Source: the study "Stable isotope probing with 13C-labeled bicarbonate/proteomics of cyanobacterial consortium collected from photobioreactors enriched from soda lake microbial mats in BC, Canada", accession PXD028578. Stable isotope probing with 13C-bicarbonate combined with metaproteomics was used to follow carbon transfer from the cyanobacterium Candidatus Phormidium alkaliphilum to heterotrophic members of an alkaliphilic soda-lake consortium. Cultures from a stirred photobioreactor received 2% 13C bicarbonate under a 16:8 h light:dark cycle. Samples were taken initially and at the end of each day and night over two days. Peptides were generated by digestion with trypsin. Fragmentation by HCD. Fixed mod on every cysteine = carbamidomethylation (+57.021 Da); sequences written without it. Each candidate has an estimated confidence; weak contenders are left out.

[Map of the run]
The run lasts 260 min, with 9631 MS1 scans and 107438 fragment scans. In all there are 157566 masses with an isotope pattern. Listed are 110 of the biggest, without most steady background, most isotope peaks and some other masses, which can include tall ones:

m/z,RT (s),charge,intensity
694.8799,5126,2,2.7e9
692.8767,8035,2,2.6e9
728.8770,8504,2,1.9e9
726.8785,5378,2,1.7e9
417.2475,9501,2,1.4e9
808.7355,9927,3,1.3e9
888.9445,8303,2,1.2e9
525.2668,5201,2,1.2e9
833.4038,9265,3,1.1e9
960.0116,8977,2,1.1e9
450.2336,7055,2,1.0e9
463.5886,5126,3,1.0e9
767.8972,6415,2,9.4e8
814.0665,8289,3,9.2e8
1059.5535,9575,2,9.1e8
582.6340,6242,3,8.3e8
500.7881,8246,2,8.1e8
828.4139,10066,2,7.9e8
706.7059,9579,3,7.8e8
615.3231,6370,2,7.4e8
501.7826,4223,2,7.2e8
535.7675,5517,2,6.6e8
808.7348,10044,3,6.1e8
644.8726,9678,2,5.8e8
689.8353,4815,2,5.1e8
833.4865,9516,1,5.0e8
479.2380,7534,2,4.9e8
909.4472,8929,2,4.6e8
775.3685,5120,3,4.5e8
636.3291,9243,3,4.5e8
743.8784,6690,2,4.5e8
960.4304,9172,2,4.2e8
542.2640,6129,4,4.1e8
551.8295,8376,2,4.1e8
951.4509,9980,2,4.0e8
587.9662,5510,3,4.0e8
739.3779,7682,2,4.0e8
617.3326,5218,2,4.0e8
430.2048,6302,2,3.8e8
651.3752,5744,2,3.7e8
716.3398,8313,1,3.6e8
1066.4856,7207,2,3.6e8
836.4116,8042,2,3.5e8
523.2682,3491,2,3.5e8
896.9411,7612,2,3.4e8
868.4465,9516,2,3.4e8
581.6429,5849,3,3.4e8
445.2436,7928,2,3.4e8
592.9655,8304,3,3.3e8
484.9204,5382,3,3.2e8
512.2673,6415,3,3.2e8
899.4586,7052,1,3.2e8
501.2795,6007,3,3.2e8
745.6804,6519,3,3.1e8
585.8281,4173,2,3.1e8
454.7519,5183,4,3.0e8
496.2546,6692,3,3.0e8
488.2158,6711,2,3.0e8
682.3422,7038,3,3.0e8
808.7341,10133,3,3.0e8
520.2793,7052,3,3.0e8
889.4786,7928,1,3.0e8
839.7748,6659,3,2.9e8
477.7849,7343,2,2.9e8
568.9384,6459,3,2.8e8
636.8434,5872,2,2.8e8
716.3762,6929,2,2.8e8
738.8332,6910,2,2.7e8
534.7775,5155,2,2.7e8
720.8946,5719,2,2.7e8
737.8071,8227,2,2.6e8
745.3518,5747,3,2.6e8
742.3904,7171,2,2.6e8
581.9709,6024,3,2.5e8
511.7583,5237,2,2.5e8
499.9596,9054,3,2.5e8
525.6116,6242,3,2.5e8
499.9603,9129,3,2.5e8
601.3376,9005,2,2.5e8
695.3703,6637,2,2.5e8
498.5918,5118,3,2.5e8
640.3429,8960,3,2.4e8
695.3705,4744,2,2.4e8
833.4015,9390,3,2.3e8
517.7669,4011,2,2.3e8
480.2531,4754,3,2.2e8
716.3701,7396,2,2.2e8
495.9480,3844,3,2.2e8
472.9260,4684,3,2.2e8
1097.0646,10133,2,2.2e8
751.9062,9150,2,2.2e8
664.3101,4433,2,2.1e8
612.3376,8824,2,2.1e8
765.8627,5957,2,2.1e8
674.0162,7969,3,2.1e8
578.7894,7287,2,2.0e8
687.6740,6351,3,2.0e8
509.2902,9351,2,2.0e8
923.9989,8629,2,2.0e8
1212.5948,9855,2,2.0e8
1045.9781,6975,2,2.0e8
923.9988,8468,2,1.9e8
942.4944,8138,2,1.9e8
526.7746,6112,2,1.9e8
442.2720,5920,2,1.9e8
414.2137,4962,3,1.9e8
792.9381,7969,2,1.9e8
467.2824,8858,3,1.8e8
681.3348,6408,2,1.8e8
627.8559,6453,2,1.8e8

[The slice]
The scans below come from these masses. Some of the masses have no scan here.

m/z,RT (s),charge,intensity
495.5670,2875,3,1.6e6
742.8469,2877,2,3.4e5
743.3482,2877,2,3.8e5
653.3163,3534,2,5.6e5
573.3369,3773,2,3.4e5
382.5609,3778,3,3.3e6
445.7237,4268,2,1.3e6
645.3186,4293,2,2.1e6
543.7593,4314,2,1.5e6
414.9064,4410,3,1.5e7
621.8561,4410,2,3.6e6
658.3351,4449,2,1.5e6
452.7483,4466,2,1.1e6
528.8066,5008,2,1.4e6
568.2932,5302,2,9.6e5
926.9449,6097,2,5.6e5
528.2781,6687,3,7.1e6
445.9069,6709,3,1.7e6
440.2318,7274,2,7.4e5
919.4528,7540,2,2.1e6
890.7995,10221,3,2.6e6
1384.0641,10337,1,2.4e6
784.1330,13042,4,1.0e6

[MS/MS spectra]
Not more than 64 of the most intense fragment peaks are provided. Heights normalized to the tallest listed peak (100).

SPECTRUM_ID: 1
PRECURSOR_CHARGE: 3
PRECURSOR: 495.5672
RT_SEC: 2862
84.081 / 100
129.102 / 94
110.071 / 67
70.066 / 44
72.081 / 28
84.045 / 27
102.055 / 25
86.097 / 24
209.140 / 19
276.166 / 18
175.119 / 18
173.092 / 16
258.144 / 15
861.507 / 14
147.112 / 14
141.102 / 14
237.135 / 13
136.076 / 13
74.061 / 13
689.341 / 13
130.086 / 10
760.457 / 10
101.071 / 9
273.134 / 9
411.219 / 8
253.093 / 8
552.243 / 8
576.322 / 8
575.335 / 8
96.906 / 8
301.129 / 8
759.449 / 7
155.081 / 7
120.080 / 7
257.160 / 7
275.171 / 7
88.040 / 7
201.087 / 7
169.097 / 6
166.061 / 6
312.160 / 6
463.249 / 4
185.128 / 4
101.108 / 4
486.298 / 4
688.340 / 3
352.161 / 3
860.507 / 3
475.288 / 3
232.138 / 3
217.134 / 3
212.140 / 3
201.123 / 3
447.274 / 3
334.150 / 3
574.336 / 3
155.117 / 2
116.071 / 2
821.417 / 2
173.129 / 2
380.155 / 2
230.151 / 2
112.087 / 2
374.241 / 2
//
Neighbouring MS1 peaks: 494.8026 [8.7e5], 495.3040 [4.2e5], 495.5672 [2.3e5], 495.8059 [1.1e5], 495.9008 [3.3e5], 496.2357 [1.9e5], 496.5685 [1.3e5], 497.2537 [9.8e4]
Peptide: AEVHDVEDDTVQK
Estimated confidence: almost certain
Peak labels: 72.081 imm(V); 74.061 y1^2; 84.045 imm(E-18); 84.081 imm(K-17); 88.040 imm(D); 101.071 imm(Q); 101.108 imm(K); 102.055 imm(E); 110.071 imm(H); 129.102 y1-18; 130.086 y1-17; 147.112 y1; 173.092 a2; 201.087 b2; 257.160 y2-18; 258.144 y2-17; 275.171 y2; 352.161 internal-VHD; 374.241 y3; 475.288 y4; 552.243 b5

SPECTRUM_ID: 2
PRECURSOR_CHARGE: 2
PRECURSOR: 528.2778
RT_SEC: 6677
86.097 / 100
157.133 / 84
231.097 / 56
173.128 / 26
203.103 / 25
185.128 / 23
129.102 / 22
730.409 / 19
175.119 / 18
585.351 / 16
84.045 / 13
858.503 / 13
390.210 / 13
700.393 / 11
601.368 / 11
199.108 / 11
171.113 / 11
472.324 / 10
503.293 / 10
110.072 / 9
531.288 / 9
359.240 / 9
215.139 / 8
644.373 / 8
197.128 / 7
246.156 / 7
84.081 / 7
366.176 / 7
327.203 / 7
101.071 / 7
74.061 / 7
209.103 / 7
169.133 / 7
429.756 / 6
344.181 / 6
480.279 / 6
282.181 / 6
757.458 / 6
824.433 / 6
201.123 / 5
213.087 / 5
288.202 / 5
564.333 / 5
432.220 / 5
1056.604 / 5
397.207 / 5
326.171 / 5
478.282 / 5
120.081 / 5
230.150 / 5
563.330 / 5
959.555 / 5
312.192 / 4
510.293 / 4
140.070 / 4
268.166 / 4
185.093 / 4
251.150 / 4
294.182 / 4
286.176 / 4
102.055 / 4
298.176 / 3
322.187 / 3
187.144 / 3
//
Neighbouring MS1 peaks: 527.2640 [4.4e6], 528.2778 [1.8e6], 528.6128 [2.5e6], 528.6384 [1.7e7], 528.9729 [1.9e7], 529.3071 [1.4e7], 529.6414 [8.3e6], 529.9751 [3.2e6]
Peptide: unknown
Several fragments fit a peptide of similar m/z: VPTLLVAGER (2+), giving 175.119 y1; 197.128 b2; 298.176 b3; 432.220 y4; 531.288 y5; 644.373 y6; 757.458 y7; 858.503 y8

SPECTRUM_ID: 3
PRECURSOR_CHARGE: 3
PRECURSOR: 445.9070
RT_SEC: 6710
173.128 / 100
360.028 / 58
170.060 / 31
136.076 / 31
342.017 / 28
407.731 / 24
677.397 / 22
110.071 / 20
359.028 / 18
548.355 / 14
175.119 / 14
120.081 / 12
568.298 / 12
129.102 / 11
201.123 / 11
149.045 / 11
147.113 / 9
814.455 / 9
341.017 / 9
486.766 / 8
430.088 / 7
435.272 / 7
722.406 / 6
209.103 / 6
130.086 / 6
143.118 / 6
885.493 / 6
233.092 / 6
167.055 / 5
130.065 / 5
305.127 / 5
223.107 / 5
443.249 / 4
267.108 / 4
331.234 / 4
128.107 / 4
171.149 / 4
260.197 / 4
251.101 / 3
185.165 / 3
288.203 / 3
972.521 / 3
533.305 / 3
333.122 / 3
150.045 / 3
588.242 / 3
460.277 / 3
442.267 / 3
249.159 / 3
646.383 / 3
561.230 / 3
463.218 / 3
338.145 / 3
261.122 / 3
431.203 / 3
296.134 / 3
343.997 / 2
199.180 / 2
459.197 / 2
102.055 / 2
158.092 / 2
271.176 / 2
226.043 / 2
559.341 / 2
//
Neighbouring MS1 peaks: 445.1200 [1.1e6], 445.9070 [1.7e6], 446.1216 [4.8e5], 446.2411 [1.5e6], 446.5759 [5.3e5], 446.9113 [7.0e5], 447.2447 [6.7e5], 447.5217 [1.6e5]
Peptide: SLYSAHEIFLR
Estimated confidence: almost certain
Peak labels: 102.055 imm(E); 110.071 imm(H); 120.081 imm(F); 136.076 imm(Y); 158.092 y1-17; 173.128 a2; 175.119 y1; 201.123 b2; 209.103 internal-AH; 223.107 internal-YS-28; 233.092 internal-YS-18; 251.101 internal-YS; 267.108 internal-HE; 271.176 y2-17; 288.203 y2; 296.134 internal-SAH; 338.145 internal-AHE; 407.731 y6^2; 435.272 y3; 443.249 y7^2; 459.197 internal-YSAH; 486.766 y8^2; 548.355 y4; 568.298 y9^2; 677.397 y5; 814.455 y6; 885.493 y7; 972.521 y8

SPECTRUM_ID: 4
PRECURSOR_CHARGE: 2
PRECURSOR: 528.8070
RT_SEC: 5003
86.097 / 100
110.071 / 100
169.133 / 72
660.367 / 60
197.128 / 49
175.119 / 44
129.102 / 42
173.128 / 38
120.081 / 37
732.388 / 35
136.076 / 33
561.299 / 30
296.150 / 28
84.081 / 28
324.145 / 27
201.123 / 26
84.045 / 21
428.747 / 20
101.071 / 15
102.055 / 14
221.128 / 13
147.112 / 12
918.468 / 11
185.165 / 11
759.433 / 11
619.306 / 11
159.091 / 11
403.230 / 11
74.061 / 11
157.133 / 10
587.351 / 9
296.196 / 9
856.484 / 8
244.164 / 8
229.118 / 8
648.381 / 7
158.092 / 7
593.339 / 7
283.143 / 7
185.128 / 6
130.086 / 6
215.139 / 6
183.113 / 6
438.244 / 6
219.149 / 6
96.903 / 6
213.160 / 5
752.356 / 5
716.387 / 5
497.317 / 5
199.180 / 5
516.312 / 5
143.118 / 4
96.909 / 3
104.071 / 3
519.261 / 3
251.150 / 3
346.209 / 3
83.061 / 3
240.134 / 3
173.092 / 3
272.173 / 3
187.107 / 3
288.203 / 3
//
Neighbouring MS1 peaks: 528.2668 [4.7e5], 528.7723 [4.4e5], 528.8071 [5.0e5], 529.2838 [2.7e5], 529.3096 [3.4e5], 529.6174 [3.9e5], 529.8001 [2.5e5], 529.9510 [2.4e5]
Peptide: SLPVVGSAGAAK
Estimated confidence: almost certain
Peak labels: 84.081 imm(K-17); 86.097 imm(L/I); 129.102 y1-18; 130.086 y1-17; 147.112 y1; 173.128 a2; 183.113 b2-18; 201.123 b2; 296.196 internal-PVV; 346.209 y4; 428.747 y10^2; 561.299 y7; 660.367 y8; 759.433 y9; 856.484 y10

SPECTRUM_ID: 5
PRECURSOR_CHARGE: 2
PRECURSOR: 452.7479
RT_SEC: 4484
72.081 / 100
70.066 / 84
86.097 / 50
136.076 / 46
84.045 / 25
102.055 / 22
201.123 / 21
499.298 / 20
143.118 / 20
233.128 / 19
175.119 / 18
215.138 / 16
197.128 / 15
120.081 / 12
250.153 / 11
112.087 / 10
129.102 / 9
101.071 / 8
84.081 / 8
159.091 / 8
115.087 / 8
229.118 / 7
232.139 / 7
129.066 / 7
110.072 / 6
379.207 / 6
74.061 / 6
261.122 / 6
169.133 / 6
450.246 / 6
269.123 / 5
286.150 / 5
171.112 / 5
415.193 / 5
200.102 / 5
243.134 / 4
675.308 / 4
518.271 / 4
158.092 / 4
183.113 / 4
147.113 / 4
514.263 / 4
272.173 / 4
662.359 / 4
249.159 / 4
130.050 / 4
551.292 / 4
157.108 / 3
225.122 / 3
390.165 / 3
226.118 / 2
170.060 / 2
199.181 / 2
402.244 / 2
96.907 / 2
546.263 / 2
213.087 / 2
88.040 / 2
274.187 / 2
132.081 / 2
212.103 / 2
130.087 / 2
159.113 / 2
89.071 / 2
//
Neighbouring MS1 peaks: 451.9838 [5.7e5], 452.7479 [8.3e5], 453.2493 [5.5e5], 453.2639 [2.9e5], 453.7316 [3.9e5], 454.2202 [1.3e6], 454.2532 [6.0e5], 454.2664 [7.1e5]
Peptide: EIYPQVR
Estimated confidence: almost certain
Peak labels: 70.066 imm(P); 72.081 imm(V); 84.045 imm(E-18); 86.097 imm(L/I); 101.071 imm(Q); 102.055 a1; 112.087 imm(R-17); 136.076 imm(Y); 157.108 y1-18; 158.092 y1-17; 175.119 y1; 215.138 a2; 225.122 b2-18; 226.118 internal-PQ; 233.128 internal-YP-28; 243.134 b2; 250.153 y4^2; 261.122 internal-YP; 274.187 y2; 402.244 y3; 499.298 y4; 662.359 y5

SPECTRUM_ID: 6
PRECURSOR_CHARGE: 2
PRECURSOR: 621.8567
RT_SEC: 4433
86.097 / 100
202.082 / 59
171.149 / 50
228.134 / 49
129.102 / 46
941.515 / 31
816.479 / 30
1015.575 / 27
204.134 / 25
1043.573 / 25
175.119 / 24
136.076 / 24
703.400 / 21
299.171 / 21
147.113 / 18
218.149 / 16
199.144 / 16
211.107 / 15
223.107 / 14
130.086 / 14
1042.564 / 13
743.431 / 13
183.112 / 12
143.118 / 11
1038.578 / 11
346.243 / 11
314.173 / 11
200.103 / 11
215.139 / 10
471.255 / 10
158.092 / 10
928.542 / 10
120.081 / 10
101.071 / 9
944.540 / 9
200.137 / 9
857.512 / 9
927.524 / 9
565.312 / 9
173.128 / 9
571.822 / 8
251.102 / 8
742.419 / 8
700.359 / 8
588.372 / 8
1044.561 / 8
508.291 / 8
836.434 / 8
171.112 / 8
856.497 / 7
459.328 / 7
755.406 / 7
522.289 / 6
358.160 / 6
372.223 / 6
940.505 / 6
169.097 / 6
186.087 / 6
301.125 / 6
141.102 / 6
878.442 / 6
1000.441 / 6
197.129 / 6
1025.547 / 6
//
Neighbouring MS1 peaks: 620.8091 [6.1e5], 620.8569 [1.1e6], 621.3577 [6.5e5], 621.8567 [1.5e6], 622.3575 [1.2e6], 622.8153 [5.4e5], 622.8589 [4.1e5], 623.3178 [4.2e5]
Peptide: INAQLDELKAK
Estimated confidence: almost certain
Peak labels: 86.097 imm(L/I); 101.071 imm(Q); 129.102 y1-18; 130.086 y1-17; 147.113 y1; 200.137 a2; 211.107 b2-17; 218.149 y2; 228.134 b2; 299.171 b3; 346.243 y3; 358.160 internal-LDE; 459.328 y4; 508.291 y9^2; 565.312 y10^2; 588.372 y5; 703.400 y6; 816.479 y7; 944.540 y8; 1015.575 y9; 1025.547 b9

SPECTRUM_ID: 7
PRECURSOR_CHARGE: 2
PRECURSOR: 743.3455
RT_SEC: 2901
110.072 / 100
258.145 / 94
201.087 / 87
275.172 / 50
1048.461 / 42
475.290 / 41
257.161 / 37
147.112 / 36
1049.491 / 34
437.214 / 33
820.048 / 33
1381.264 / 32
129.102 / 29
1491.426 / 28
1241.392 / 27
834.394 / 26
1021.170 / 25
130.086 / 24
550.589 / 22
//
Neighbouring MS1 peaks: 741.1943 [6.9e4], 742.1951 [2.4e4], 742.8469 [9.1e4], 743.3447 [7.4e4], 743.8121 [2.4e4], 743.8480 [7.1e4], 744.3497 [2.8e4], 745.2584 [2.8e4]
Peptide: AEVHDVEDDTVQK picked at isotope +1
Estimated confidence: almost certain
Peak labels: 110.072 imm(H); 129.102 y1-18; 130.086 y1-17; 147.112 y1; 201.087 b2; 257.161 y2-18; 258.145 y2-17; 275.172 y2; 437.214 b4; 475.290 y4; 834.394 y7

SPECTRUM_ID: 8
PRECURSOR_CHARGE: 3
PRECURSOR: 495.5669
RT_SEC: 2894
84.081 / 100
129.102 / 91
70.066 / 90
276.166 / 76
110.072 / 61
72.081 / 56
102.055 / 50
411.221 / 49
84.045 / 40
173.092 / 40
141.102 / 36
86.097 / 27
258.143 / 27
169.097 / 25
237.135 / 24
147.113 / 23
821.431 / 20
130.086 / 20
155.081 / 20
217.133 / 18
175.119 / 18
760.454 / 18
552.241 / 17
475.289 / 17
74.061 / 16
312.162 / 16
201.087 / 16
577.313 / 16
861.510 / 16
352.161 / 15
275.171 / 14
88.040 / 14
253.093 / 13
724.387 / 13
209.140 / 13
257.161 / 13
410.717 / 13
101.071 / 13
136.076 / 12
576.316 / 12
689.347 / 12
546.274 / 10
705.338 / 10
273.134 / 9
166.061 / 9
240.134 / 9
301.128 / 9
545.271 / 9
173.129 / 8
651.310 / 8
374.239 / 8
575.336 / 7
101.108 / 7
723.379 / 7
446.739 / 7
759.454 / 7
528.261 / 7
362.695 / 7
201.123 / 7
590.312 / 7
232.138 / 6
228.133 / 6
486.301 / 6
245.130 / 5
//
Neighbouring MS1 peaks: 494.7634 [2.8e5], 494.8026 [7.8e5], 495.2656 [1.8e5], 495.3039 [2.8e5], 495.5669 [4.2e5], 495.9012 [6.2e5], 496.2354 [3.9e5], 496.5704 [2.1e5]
Same precursor as scan 1. The peaks in common include scan 1's b2, b5, y1, y1^2, y2, y3 and y4.
Peptide: AEVHDVEDDTVQK
Estimated confidence: almost certain
Peak labels: 72.081 imm(V); 74.061 y1^2; 84.045 imm(E-18); 84.081 imm(K-17); 88.040 imm(D); 101.071 imm(Q); 101.108 imm(K); 102.055 imm(E); 110.072 imm(H); 129.102 y1-18; 130.086 y1-17; 147.113 y1; 173.092 a2; 201.087 b2; 257.161 y2-18; 258.143 y2-17; 275.171 y2; 352.161 internal-VHD; 374.239 y3; 475.289 y4; 552.241 b5; 590.312 y5; 651.310 b6; 705.338 y6

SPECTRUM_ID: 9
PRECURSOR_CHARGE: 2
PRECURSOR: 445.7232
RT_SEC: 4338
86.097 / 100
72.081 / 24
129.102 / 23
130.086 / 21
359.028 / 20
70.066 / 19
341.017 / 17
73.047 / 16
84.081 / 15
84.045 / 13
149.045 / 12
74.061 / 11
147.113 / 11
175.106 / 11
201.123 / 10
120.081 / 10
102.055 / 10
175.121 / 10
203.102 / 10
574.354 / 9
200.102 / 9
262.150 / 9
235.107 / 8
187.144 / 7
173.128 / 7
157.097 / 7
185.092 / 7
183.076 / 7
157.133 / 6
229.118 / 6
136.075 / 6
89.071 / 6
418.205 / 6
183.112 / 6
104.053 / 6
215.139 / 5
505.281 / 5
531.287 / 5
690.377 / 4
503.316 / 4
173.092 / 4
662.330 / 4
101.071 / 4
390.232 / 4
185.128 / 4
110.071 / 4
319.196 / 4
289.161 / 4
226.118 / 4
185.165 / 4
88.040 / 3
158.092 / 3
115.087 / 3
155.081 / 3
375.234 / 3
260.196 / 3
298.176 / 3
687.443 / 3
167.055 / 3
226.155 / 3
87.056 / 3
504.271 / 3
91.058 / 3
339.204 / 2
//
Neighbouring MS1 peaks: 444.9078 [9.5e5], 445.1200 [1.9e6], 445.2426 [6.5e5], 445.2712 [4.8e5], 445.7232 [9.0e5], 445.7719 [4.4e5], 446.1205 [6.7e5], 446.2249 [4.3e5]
Peptide: IDMIENR
Estimated confidence: almost certain
Peak labels: 84.045 imm(E-18); 86.097 imm(L/I); 87.056 imm(N); 88.040 imm(D); 102.055 imm(E); 104.053 imm(M); 158.092 y1-17; 175.121 y1; 201.123 a2; 229.118 b2; 289.161 y2; 418.205 y3; 531.287 y4; 662.330 y5

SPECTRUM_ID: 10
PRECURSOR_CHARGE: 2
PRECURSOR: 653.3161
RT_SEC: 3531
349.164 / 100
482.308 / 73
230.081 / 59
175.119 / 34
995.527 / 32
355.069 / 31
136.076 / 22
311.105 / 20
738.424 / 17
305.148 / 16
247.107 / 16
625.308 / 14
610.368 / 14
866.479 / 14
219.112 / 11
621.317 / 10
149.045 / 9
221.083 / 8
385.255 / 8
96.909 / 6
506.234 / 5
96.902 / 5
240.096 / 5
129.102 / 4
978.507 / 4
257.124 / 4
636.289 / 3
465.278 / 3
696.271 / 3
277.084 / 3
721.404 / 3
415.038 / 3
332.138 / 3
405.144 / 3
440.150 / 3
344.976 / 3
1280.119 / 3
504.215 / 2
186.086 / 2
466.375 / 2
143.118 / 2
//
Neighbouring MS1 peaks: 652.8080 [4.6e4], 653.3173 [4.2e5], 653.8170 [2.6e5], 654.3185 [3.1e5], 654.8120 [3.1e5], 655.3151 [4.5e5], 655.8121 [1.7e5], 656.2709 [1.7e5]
Peptide: YM(ox)EQQQPPIR
Estimated confidence: almost certain
Peak labels: 136.076 imm(Y); 175.119 y1; 247.107 b2-64; 257.124 internal-QQ; 277.084 internal-M(ox)E; 311.105 b2; 385.255 y3; 405.144 internal-M(ox)EQ; 440.150 b3; 465.278 y4-17; 482.308 y4; 610.368 y5; 621.317 prec-64^2; 696.271 b5; 721.404 y6-17; 738.424 y6; 866.479 y7; 978.507 y8-17; 995.527 y8

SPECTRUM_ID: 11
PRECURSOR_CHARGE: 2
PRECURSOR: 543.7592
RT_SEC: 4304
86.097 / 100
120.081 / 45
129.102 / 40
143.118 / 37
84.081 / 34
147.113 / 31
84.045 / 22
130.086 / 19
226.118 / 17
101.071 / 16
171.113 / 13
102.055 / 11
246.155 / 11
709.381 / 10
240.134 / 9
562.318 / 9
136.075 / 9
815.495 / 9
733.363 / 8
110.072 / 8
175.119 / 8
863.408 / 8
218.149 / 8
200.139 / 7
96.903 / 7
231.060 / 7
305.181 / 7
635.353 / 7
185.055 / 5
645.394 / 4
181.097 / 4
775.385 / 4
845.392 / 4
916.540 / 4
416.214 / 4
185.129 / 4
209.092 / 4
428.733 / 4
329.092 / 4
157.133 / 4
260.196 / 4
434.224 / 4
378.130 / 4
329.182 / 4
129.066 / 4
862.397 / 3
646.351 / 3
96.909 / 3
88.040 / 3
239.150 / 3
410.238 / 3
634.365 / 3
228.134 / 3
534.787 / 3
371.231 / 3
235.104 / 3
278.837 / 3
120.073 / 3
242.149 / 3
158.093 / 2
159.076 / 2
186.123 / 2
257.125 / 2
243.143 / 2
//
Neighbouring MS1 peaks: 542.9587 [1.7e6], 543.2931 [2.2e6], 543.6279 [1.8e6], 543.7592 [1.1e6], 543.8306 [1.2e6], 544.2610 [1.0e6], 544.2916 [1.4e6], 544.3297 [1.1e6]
Peptide: DDFFKETGK
Estimated confidence: almost certain
Peak labels: 84.045 imm(E-18); 84.081 imm(K-17); 88.040 a1; 102.055 imm(E); 120.081 imm(F); 129.102 y1-18; 130.086 y1-17; 147.113 y1; 186.123 y2-18; 231.060 b2; 305.181 y3; 378.130 b3; 416.214 y4-18; 428.733 y7^2; 434.224 y4; 562.318 y5; 709.381 y6

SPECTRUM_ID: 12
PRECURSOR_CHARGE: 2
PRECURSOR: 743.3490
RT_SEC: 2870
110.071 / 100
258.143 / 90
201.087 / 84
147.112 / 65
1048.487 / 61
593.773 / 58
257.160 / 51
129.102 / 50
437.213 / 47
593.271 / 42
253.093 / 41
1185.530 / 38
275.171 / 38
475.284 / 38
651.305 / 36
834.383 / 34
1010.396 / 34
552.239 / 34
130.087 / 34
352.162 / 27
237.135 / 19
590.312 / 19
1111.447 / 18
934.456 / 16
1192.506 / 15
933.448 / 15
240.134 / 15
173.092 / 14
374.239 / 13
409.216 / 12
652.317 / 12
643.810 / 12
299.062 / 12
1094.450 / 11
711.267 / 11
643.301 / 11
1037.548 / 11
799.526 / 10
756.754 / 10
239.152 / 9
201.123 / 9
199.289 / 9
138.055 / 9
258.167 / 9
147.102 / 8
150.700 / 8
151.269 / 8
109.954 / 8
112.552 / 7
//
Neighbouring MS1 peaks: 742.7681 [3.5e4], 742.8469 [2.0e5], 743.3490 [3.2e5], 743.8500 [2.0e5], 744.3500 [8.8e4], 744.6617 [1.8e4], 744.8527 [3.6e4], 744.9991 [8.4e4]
Peptide: AEVHDVEDDTVQK picked at isotope +1
Estimated confidence: almost certain
Peak labels: 110.071 imm(H); 129.102 y1-18; 130.087 y1-17; 147.112 y1; 173.092 a2; 201.087 b2; 201.123 internal-TV; 237.135 internal-VH; 253.093 internal-HD; 257.160 y2-18; 258.143 y2-17; 275.171 y2; 352.162 internal-VHD; 374.239 y3; 409.216 a4; 437.213 b4; 475.284 y4; 552.239 b5; 590.312 y5; 593.271 y10^2; 593.773 y10^2 iso1; 651.305 b6; 834.383 y7; 933.448 y8; 934.456 y8 iso1; 1010.396 b9; 1048.487 y9; 1111.447 b10; 1185.530 y10; 1192.506 b11-18

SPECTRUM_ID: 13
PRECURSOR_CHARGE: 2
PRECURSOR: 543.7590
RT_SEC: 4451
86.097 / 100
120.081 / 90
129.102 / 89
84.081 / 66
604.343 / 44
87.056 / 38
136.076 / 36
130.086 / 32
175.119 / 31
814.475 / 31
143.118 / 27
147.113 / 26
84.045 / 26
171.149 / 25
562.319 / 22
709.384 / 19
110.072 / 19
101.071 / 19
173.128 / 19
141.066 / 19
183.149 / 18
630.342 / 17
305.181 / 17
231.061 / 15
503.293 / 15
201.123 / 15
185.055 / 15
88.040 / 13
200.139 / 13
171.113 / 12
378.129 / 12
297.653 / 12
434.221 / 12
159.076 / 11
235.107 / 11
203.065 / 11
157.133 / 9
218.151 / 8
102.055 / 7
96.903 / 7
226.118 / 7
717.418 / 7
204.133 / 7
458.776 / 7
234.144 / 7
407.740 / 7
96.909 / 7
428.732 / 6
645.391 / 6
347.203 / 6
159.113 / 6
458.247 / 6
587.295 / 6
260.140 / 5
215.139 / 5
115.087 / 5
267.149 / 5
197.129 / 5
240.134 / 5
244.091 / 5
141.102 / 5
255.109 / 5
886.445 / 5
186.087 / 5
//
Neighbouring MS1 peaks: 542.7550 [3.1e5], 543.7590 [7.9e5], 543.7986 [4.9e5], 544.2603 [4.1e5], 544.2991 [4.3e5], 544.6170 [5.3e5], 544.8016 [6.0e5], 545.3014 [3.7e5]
Same precursor as scan 11, but 2 min later. Shared peaks include that scan's b2, b3, y1, y3, y4, y5, y6 and y7^2.
Peptide: DDFFKETGK
Estimated confidence: almost certain
Peak labels: 84.045 imm(E-18); 84.081 imm(K-17); 88.040 a1; 102.055 imm(E); 120.081 imm(F); 129.102 y1-18; 130.086 y1-17; 147.113 y1; 203.065 a2; 204.133 y2; 231.061 b2; 305.181 y3; 378.129 b3; 428.732 y7^2; 434.221 y4; 562.319 y5; 709.384 y6

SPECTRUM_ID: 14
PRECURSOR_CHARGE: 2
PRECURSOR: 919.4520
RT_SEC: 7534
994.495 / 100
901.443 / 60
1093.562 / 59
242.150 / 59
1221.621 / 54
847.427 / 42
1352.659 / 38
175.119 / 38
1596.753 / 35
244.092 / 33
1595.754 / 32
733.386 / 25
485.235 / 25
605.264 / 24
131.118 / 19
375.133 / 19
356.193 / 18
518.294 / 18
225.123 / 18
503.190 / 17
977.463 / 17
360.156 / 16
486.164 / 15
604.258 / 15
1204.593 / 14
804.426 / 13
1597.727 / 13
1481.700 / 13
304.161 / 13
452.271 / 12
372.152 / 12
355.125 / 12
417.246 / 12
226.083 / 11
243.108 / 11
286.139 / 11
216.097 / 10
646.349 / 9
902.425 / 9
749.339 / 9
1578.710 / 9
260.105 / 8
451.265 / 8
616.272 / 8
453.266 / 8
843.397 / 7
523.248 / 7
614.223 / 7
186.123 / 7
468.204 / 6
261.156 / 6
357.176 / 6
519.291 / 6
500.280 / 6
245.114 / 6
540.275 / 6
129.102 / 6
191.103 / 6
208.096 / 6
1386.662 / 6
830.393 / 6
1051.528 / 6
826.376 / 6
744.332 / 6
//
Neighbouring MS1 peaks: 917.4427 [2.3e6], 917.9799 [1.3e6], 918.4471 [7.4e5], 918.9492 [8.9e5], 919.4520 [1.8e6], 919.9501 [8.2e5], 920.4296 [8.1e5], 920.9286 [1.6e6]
Peptide: IQNEMQVFNSQTLER picked at isotope +1
Estimated confidence: almost certain
Peak labels: 175.119 y1; 216.097 internal-SQ; 225.123 b2-17; 226.083 internal-NE-18; 242.150 b2; 243.108 internal-QN; 244.092 internal-NE; 260.105 internal-MQ; 304.161 y2; 356.193 b3; 372.152 internal-QNE; 375.133 internal-NEM; 417.246 y3; 468.204 b4-17; 485.235 b4; 500.280 y4-18; 503.190 internal-QNEM; 518.294 y4; 616.272 b5; 646.349 y5; 733.386 y6; 744.332 b6; 826.376 b7-17; 830.393 y7-17; 843.397 b7; 847.427 y7; 977.463 y8-17; 994.495 y8; 1093.562 y9; 1204.593 y10-17; 1221.621 y10; 1352.659 y11; 1481.700 y12; 1578.710 y13-17; 1595.754 y13; 1596.753 y13 iso1

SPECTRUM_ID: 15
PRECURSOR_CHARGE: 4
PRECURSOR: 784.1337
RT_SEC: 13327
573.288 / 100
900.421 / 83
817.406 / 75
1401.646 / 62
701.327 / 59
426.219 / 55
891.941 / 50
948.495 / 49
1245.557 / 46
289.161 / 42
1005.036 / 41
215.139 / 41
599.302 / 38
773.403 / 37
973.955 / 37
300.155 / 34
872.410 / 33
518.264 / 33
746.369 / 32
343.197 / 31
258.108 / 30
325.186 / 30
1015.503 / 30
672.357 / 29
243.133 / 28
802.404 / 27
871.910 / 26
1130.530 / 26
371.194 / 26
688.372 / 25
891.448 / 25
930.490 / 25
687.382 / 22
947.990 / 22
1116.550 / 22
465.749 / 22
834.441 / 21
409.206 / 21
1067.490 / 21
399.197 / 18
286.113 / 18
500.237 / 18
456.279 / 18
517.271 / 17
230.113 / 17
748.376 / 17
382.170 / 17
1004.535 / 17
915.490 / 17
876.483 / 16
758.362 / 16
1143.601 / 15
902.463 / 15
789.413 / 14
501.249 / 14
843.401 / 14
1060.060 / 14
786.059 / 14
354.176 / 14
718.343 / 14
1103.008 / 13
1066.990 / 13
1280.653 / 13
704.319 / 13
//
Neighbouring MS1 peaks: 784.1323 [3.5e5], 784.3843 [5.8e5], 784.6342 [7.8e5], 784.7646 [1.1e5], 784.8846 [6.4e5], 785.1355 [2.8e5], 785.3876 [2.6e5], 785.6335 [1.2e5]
Peptide: no peptide assigned

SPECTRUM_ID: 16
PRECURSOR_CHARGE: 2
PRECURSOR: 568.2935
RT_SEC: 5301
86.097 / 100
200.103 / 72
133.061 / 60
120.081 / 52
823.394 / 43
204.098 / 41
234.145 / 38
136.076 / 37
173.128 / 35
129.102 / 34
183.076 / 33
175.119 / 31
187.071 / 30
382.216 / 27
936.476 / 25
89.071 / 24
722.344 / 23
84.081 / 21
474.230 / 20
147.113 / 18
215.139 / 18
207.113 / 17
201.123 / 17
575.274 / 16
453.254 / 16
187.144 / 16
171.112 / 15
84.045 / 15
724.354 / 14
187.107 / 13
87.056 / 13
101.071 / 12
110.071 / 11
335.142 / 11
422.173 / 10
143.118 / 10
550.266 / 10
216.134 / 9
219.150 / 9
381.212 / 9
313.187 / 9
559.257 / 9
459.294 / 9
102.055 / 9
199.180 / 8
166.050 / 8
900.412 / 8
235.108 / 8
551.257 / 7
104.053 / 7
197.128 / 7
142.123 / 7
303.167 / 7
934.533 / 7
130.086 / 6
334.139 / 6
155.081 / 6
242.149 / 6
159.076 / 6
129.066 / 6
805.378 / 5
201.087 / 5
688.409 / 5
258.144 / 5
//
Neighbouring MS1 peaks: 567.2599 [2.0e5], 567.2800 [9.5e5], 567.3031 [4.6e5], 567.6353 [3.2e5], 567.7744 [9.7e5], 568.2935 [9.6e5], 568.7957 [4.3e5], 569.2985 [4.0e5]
Peptide: AQLTFTPSDR
Estimated confidence: almost certain
Peak labels: 84.045 imm(Q-17); 86.097 imm(L/I); 101.071 imm(Q); 120.081 imm(F); 175.119 y1; 183.076 b2-17; 200.103 b2; 313.187 b3; 474.230 y4; 575.274 y5; 722.344 y6; 805.378 y7-18; 823.394 y7; 936.476 y8

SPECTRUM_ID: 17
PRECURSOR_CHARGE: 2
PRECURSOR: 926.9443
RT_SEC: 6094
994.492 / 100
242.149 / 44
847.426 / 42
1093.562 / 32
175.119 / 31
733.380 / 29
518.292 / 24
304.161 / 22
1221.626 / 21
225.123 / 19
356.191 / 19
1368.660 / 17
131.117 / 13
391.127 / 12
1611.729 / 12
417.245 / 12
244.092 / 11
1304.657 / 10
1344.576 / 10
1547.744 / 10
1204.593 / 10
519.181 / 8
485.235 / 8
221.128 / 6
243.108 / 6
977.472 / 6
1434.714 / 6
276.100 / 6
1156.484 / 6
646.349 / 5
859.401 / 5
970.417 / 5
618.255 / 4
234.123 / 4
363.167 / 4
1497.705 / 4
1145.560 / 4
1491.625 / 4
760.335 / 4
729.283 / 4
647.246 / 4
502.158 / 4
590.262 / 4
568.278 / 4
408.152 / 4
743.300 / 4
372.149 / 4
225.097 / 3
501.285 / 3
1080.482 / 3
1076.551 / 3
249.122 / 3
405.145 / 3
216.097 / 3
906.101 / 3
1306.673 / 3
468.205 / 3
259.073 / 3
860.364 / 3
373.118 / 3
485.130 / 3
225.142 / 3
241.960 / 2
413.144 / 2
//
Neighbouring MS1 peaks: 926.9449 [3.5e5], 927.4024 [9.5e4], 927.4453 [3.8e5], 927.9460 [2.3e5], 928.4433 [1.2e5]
Peptide: IQNEM(ox)QVFNSQTLER
Estimated confidence: almost certain
Peak labels: 175.119 y1; 216.097 internal-SQ; 225.123 b2-17; 242.149 b2; 243.108 internal-QN; 244.092 internal-NE; 276.100 internal-M(ox)Q; 304.161 y2; 356.191 b3; 372.149 internal-QNE; 373.118 internal-NEM(ox)-18; 391.127 internal-NEM(ox); 405.145 internal-EM(ox)Q; 417.245 y3; 468.205 b4-17; 485.235 b4; 518.292 y4; 646.349 y5; 733.380 y6; 743.300 b6-17; 760.335 b6; 847.426 y7; 859.401 b7; 977.472 y8-17; 994.492 y8; 1093.562 y9; 1204.593 y10-17; 1221.626 y10; 1304.657 y11-64; 1368.660 y11; 1497.705 y12; 1547.744 y13-64; 1611.729 y13

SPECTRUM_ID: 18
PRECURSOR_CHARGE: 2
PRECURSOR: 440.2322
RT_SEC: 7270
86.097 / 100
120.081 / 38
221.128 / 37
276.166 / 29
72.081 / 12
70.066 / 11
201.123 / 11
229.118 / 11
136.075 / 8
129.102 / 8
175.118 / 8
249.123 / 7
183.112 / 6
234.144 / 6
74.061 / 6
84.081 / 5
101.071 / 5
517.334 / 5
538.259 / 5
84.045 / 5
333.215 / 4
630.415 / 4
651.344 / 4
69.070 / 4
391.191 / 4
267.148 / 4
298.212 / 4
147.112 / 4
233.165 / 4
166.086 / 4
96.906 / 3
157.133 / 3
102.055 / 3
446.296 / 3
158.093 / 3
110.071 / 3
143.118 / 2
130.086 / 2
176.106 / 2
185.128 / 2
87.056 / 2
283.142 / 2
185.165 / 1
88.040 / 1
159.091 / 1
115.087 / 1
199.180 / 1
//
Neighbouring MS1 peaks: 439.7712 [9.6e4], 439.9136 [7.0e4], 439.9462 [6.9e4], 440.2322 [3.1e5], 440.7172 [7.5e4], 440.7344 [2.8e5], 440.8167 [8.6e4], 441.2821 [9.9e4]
Peptide: unknown

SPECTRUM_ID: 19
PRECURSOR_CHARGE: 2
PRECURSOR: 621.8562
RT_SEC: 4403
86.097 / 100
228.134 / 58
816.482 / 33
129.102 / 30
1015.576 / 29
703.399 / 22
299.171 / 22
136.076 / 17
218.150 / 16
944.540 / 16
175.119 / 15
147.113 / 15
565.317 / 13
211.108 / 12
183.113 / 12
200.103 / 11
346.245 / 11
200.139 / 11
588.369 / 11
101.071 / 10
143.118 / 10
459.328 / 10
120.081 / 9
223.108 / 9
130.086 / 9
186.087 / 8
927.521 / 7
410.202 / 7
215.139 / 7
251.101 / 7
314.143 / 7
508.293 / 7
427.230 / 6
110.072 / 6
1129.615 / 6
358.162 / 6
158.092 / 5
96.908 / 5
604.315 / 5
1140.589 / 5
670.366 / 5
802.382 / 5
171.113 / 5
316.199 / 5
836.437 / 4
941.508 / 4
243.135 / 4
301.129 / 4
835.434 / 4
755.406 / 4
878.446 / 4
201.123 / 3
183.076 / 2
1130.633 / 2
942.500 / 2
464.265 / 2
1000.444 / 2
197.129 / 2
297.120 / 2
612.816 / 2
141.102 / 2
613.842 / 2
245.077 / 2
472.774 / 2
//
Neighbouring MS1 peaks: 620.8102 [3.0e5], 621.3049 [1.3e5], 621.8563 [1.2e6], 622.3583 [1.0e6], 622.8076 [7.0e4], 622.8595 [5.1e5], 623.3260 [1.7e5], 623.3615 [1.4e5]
The same precursor as scan 6. Recurring here: that scan's y4, y5, y6, y7, y8, y9, y9^2 and y10^2.
Peptide: INAQLDELKAK
Estimated confidence: almost certain
Peak labels: 86.097 imm(L/I); 101.071 imm(Q); 129.102 y1-18; 130.086 y1-17; 147.113 y1; 158.092 internal-NA-28; 186.087 internal-NA; 200.103 internal-AQ; 200.139 a2; 201.123 y2-17; 211.108 b2-17; 215.139 internal-EL-28; 218.150 y2; 228.134 b2; 243.135 internal-EL; 245.077 internal-DE; 299.171 b3; 314.143 internal-NAQ; 346.245 y3; 358.162 internal-LDE; 410.202 b4-17; 427.230 b4; 459.328 y4; 464.265 y8-17^2; 472.774 y8^2; 508.293 y9^2; 565.317 y10^2; 588.369 y5; 703.399 y6; 816.482 y7; 927.521 y8-17; 944.540 y8; 1015.576 y9; 1129.615 y10

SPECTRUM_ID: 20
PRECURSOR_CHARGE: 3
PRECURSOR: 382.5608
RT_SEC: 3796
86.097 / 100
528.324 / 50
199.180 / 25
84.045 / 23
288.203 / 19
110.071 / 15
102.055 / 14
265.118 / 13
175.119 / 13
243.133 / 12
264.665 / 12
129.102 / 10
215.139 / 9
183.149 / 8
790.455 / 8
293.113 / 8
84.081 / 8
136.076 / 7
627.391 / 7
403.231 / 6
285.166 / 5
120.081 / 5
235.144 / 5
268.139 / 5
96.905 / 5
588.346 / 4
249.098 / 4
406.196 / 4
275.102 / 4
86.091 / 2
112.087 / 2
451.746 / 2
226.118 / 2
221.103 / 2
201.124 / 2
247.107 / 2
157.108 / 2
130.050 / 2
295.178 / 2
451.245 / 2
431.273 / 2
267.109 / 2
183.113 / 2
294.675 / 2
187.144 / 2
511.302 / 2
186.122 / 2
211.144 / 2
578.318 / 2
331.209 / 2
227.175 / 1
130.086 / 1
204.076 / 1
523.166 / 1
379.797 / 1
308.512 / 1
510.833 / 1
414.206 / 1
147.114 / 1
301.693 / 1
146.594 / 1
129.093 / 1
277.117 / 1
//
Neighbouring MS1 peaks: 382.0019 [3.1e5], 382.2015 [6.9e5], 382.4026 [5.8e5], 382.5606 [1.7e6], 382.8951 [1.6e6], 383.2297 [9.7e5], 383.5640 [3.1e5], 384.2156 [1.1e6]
Peptide: IIEYVPQKR
Estimated confidence: almost certain
Peak labels: 84.045 imm(E-18); 84.081 imm(K-17); 86.097 imm(L/I); 102.055 imm(E); 112.087 imm(R-17); 136.076 imm(Y); 157.108 y1-18; 175.119 y1; 199.180 a2; 215.139 internal-IE-28; 226.118 internal-PQ; 227.175 b2; 243.133 internal-IE; 264.665 y4^2; 265.118 internal-EY-28; 275.102 internal-EY-18; 293.113 internal-EY; 406.196 internal-IEY; 431.273 y3; 451.245 y7-18^2; 511.302 y4-17; 528.324 y4; 627.391 y5; 790.455 y6

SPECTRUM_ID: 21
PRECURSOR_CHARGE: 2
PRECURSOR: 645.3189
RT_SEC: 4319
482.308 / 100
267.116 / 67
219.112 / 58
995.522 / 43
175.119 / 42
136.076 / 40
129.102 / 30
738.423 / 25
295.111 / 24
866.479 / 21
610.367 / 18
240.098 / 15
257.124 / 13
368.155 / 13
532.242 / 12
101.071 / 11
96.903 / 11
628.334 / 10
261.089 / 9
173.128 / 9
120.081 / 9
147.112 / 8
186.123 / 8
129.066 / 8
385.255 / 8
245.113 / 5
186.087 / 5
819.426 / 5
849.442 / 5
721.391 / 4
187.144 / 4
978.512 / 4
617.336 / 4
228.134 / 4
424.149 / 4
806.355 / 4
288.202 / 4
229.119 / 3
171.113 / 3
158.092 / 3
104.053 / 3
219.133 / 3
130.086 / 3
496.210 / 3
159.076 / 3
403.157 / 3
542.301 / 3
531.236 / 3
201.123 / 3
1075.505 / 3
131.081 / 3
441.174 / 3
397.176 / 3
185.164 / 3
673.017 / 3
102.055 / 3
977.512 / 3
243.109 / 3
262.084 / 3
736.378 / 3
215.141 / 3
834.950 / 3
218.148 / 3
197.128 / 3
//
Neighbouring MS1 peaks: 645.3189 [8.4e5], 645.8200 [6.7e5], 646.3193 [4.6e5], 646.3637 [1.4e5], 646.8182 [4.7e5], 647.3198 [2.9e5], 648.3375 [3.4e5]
Against scan 10, this peptide measures about 15.99 Da lighter. Recurring here: scan 10's y1, y3, y4, y5, y6, y7 and y8. Shifted by that mass: that scan's b2 to 295.111, b3 to 424.149.
Peptide: YMEQQQPPIR
Estimated confidence: almost certain
Peak labels: 101.071 imm(Q); 102.055 imm(E); 104.053 imm(M); 136.076 imm(Y); 158.092 y1-17; 175.119 y1; 257.124 internal-QQ; 261.089 internal-ME; 267.116 a2; 288.202 y2; 295.111 b2; 385.255 y3; 424.149 b3; 482.308 y4; 610.367 y5; 721.391 y6-17; 738.423 y6; 866.479 y7; 977.512 y8-18; 995.522 y8

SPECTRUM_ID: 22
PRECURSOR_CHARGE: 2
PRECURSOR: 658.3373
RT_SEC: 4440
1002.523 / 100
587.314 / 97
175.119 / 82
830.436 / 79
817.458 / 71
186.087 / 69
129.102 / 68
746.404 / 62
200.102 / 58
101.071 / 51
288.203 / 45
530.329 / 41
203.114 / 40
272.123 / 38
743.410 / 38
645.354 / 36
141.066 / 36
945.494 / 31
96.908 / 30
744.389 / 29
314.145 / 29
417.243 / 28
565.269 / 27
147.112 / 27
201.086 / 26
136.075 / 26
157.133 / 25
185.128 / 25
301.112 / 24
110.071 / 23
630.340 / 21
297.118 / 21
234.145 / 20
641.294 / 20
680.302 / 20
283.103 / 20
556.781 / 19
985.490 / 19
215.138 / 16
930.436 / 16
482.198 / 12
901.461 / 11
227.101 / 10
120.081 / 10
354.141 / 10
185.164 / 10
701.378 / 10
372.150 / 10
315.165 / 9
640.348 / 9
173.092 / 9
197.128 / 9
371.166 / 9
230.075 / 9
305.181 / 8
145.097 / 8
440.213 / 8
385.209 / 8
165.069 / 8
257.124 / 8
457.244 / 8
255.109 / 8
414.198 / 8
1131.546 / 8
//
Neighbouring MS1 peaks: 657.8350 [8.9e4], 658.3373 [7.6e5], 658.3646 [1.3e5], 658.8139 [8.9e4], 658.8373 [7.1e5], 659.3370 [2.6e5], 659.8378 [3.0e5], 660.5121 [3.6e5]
Peptide: GGAQGQATDIEIR
Estimated confidence: almost certain
Peak labels: 101.071 imm(Q); 175.119 y1; 186.087 b3; 257.124 internal-GAQ; 288.203 y2; 297.118 b4-17; 314.145 b4; 354.141 b5-17; 371.166 b5; 417.243 y3; 482.198 b6-17; 530.329 y4; 556.781 y10-18^2; 645.354 y5; 746.404 y6; 945.494 y8; 985.490 y9-17; 1002.523 y9

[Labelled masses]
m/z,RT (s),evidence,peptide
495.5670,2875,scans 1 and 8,AEVHDVEDDTVQK
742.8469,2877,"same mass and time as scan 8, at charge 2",AEVHDVEDDTVQK
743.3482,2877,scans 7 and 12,AEVHDVEDDTVQK picked at isotope +1
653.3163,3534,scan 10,YM(ox)EQQQPPIR
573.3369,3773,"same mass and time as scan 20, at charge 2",IIEYVPQKR
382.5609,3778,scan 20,IIEYVPQKR
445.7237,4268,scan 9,IDMIENR
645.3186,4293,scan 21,YMEQQQPPIR
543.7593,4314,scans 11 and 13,DDFFKETGK
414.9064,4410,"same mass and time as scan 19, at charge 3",INAQLDELKAK
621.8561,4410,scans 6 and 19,INAQLDELKAK
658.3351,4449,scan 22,GGAQGQATDIEIR
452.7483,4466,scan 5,EIYPQVR
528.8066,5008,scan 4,SLPVVGSAGAAK
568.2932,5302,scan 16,AQLTFTPSDR
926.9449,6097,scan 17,IQNEM(ox)QVFNSQTLER
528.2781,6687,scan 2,no label
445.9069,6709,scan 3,SLYSAHEIFLR
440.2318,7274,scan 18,no label
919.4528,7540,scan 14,IQNEMQVFNSQTLER picked at isotope +1
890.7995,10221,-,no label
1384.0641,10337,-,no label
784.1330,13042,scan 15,no label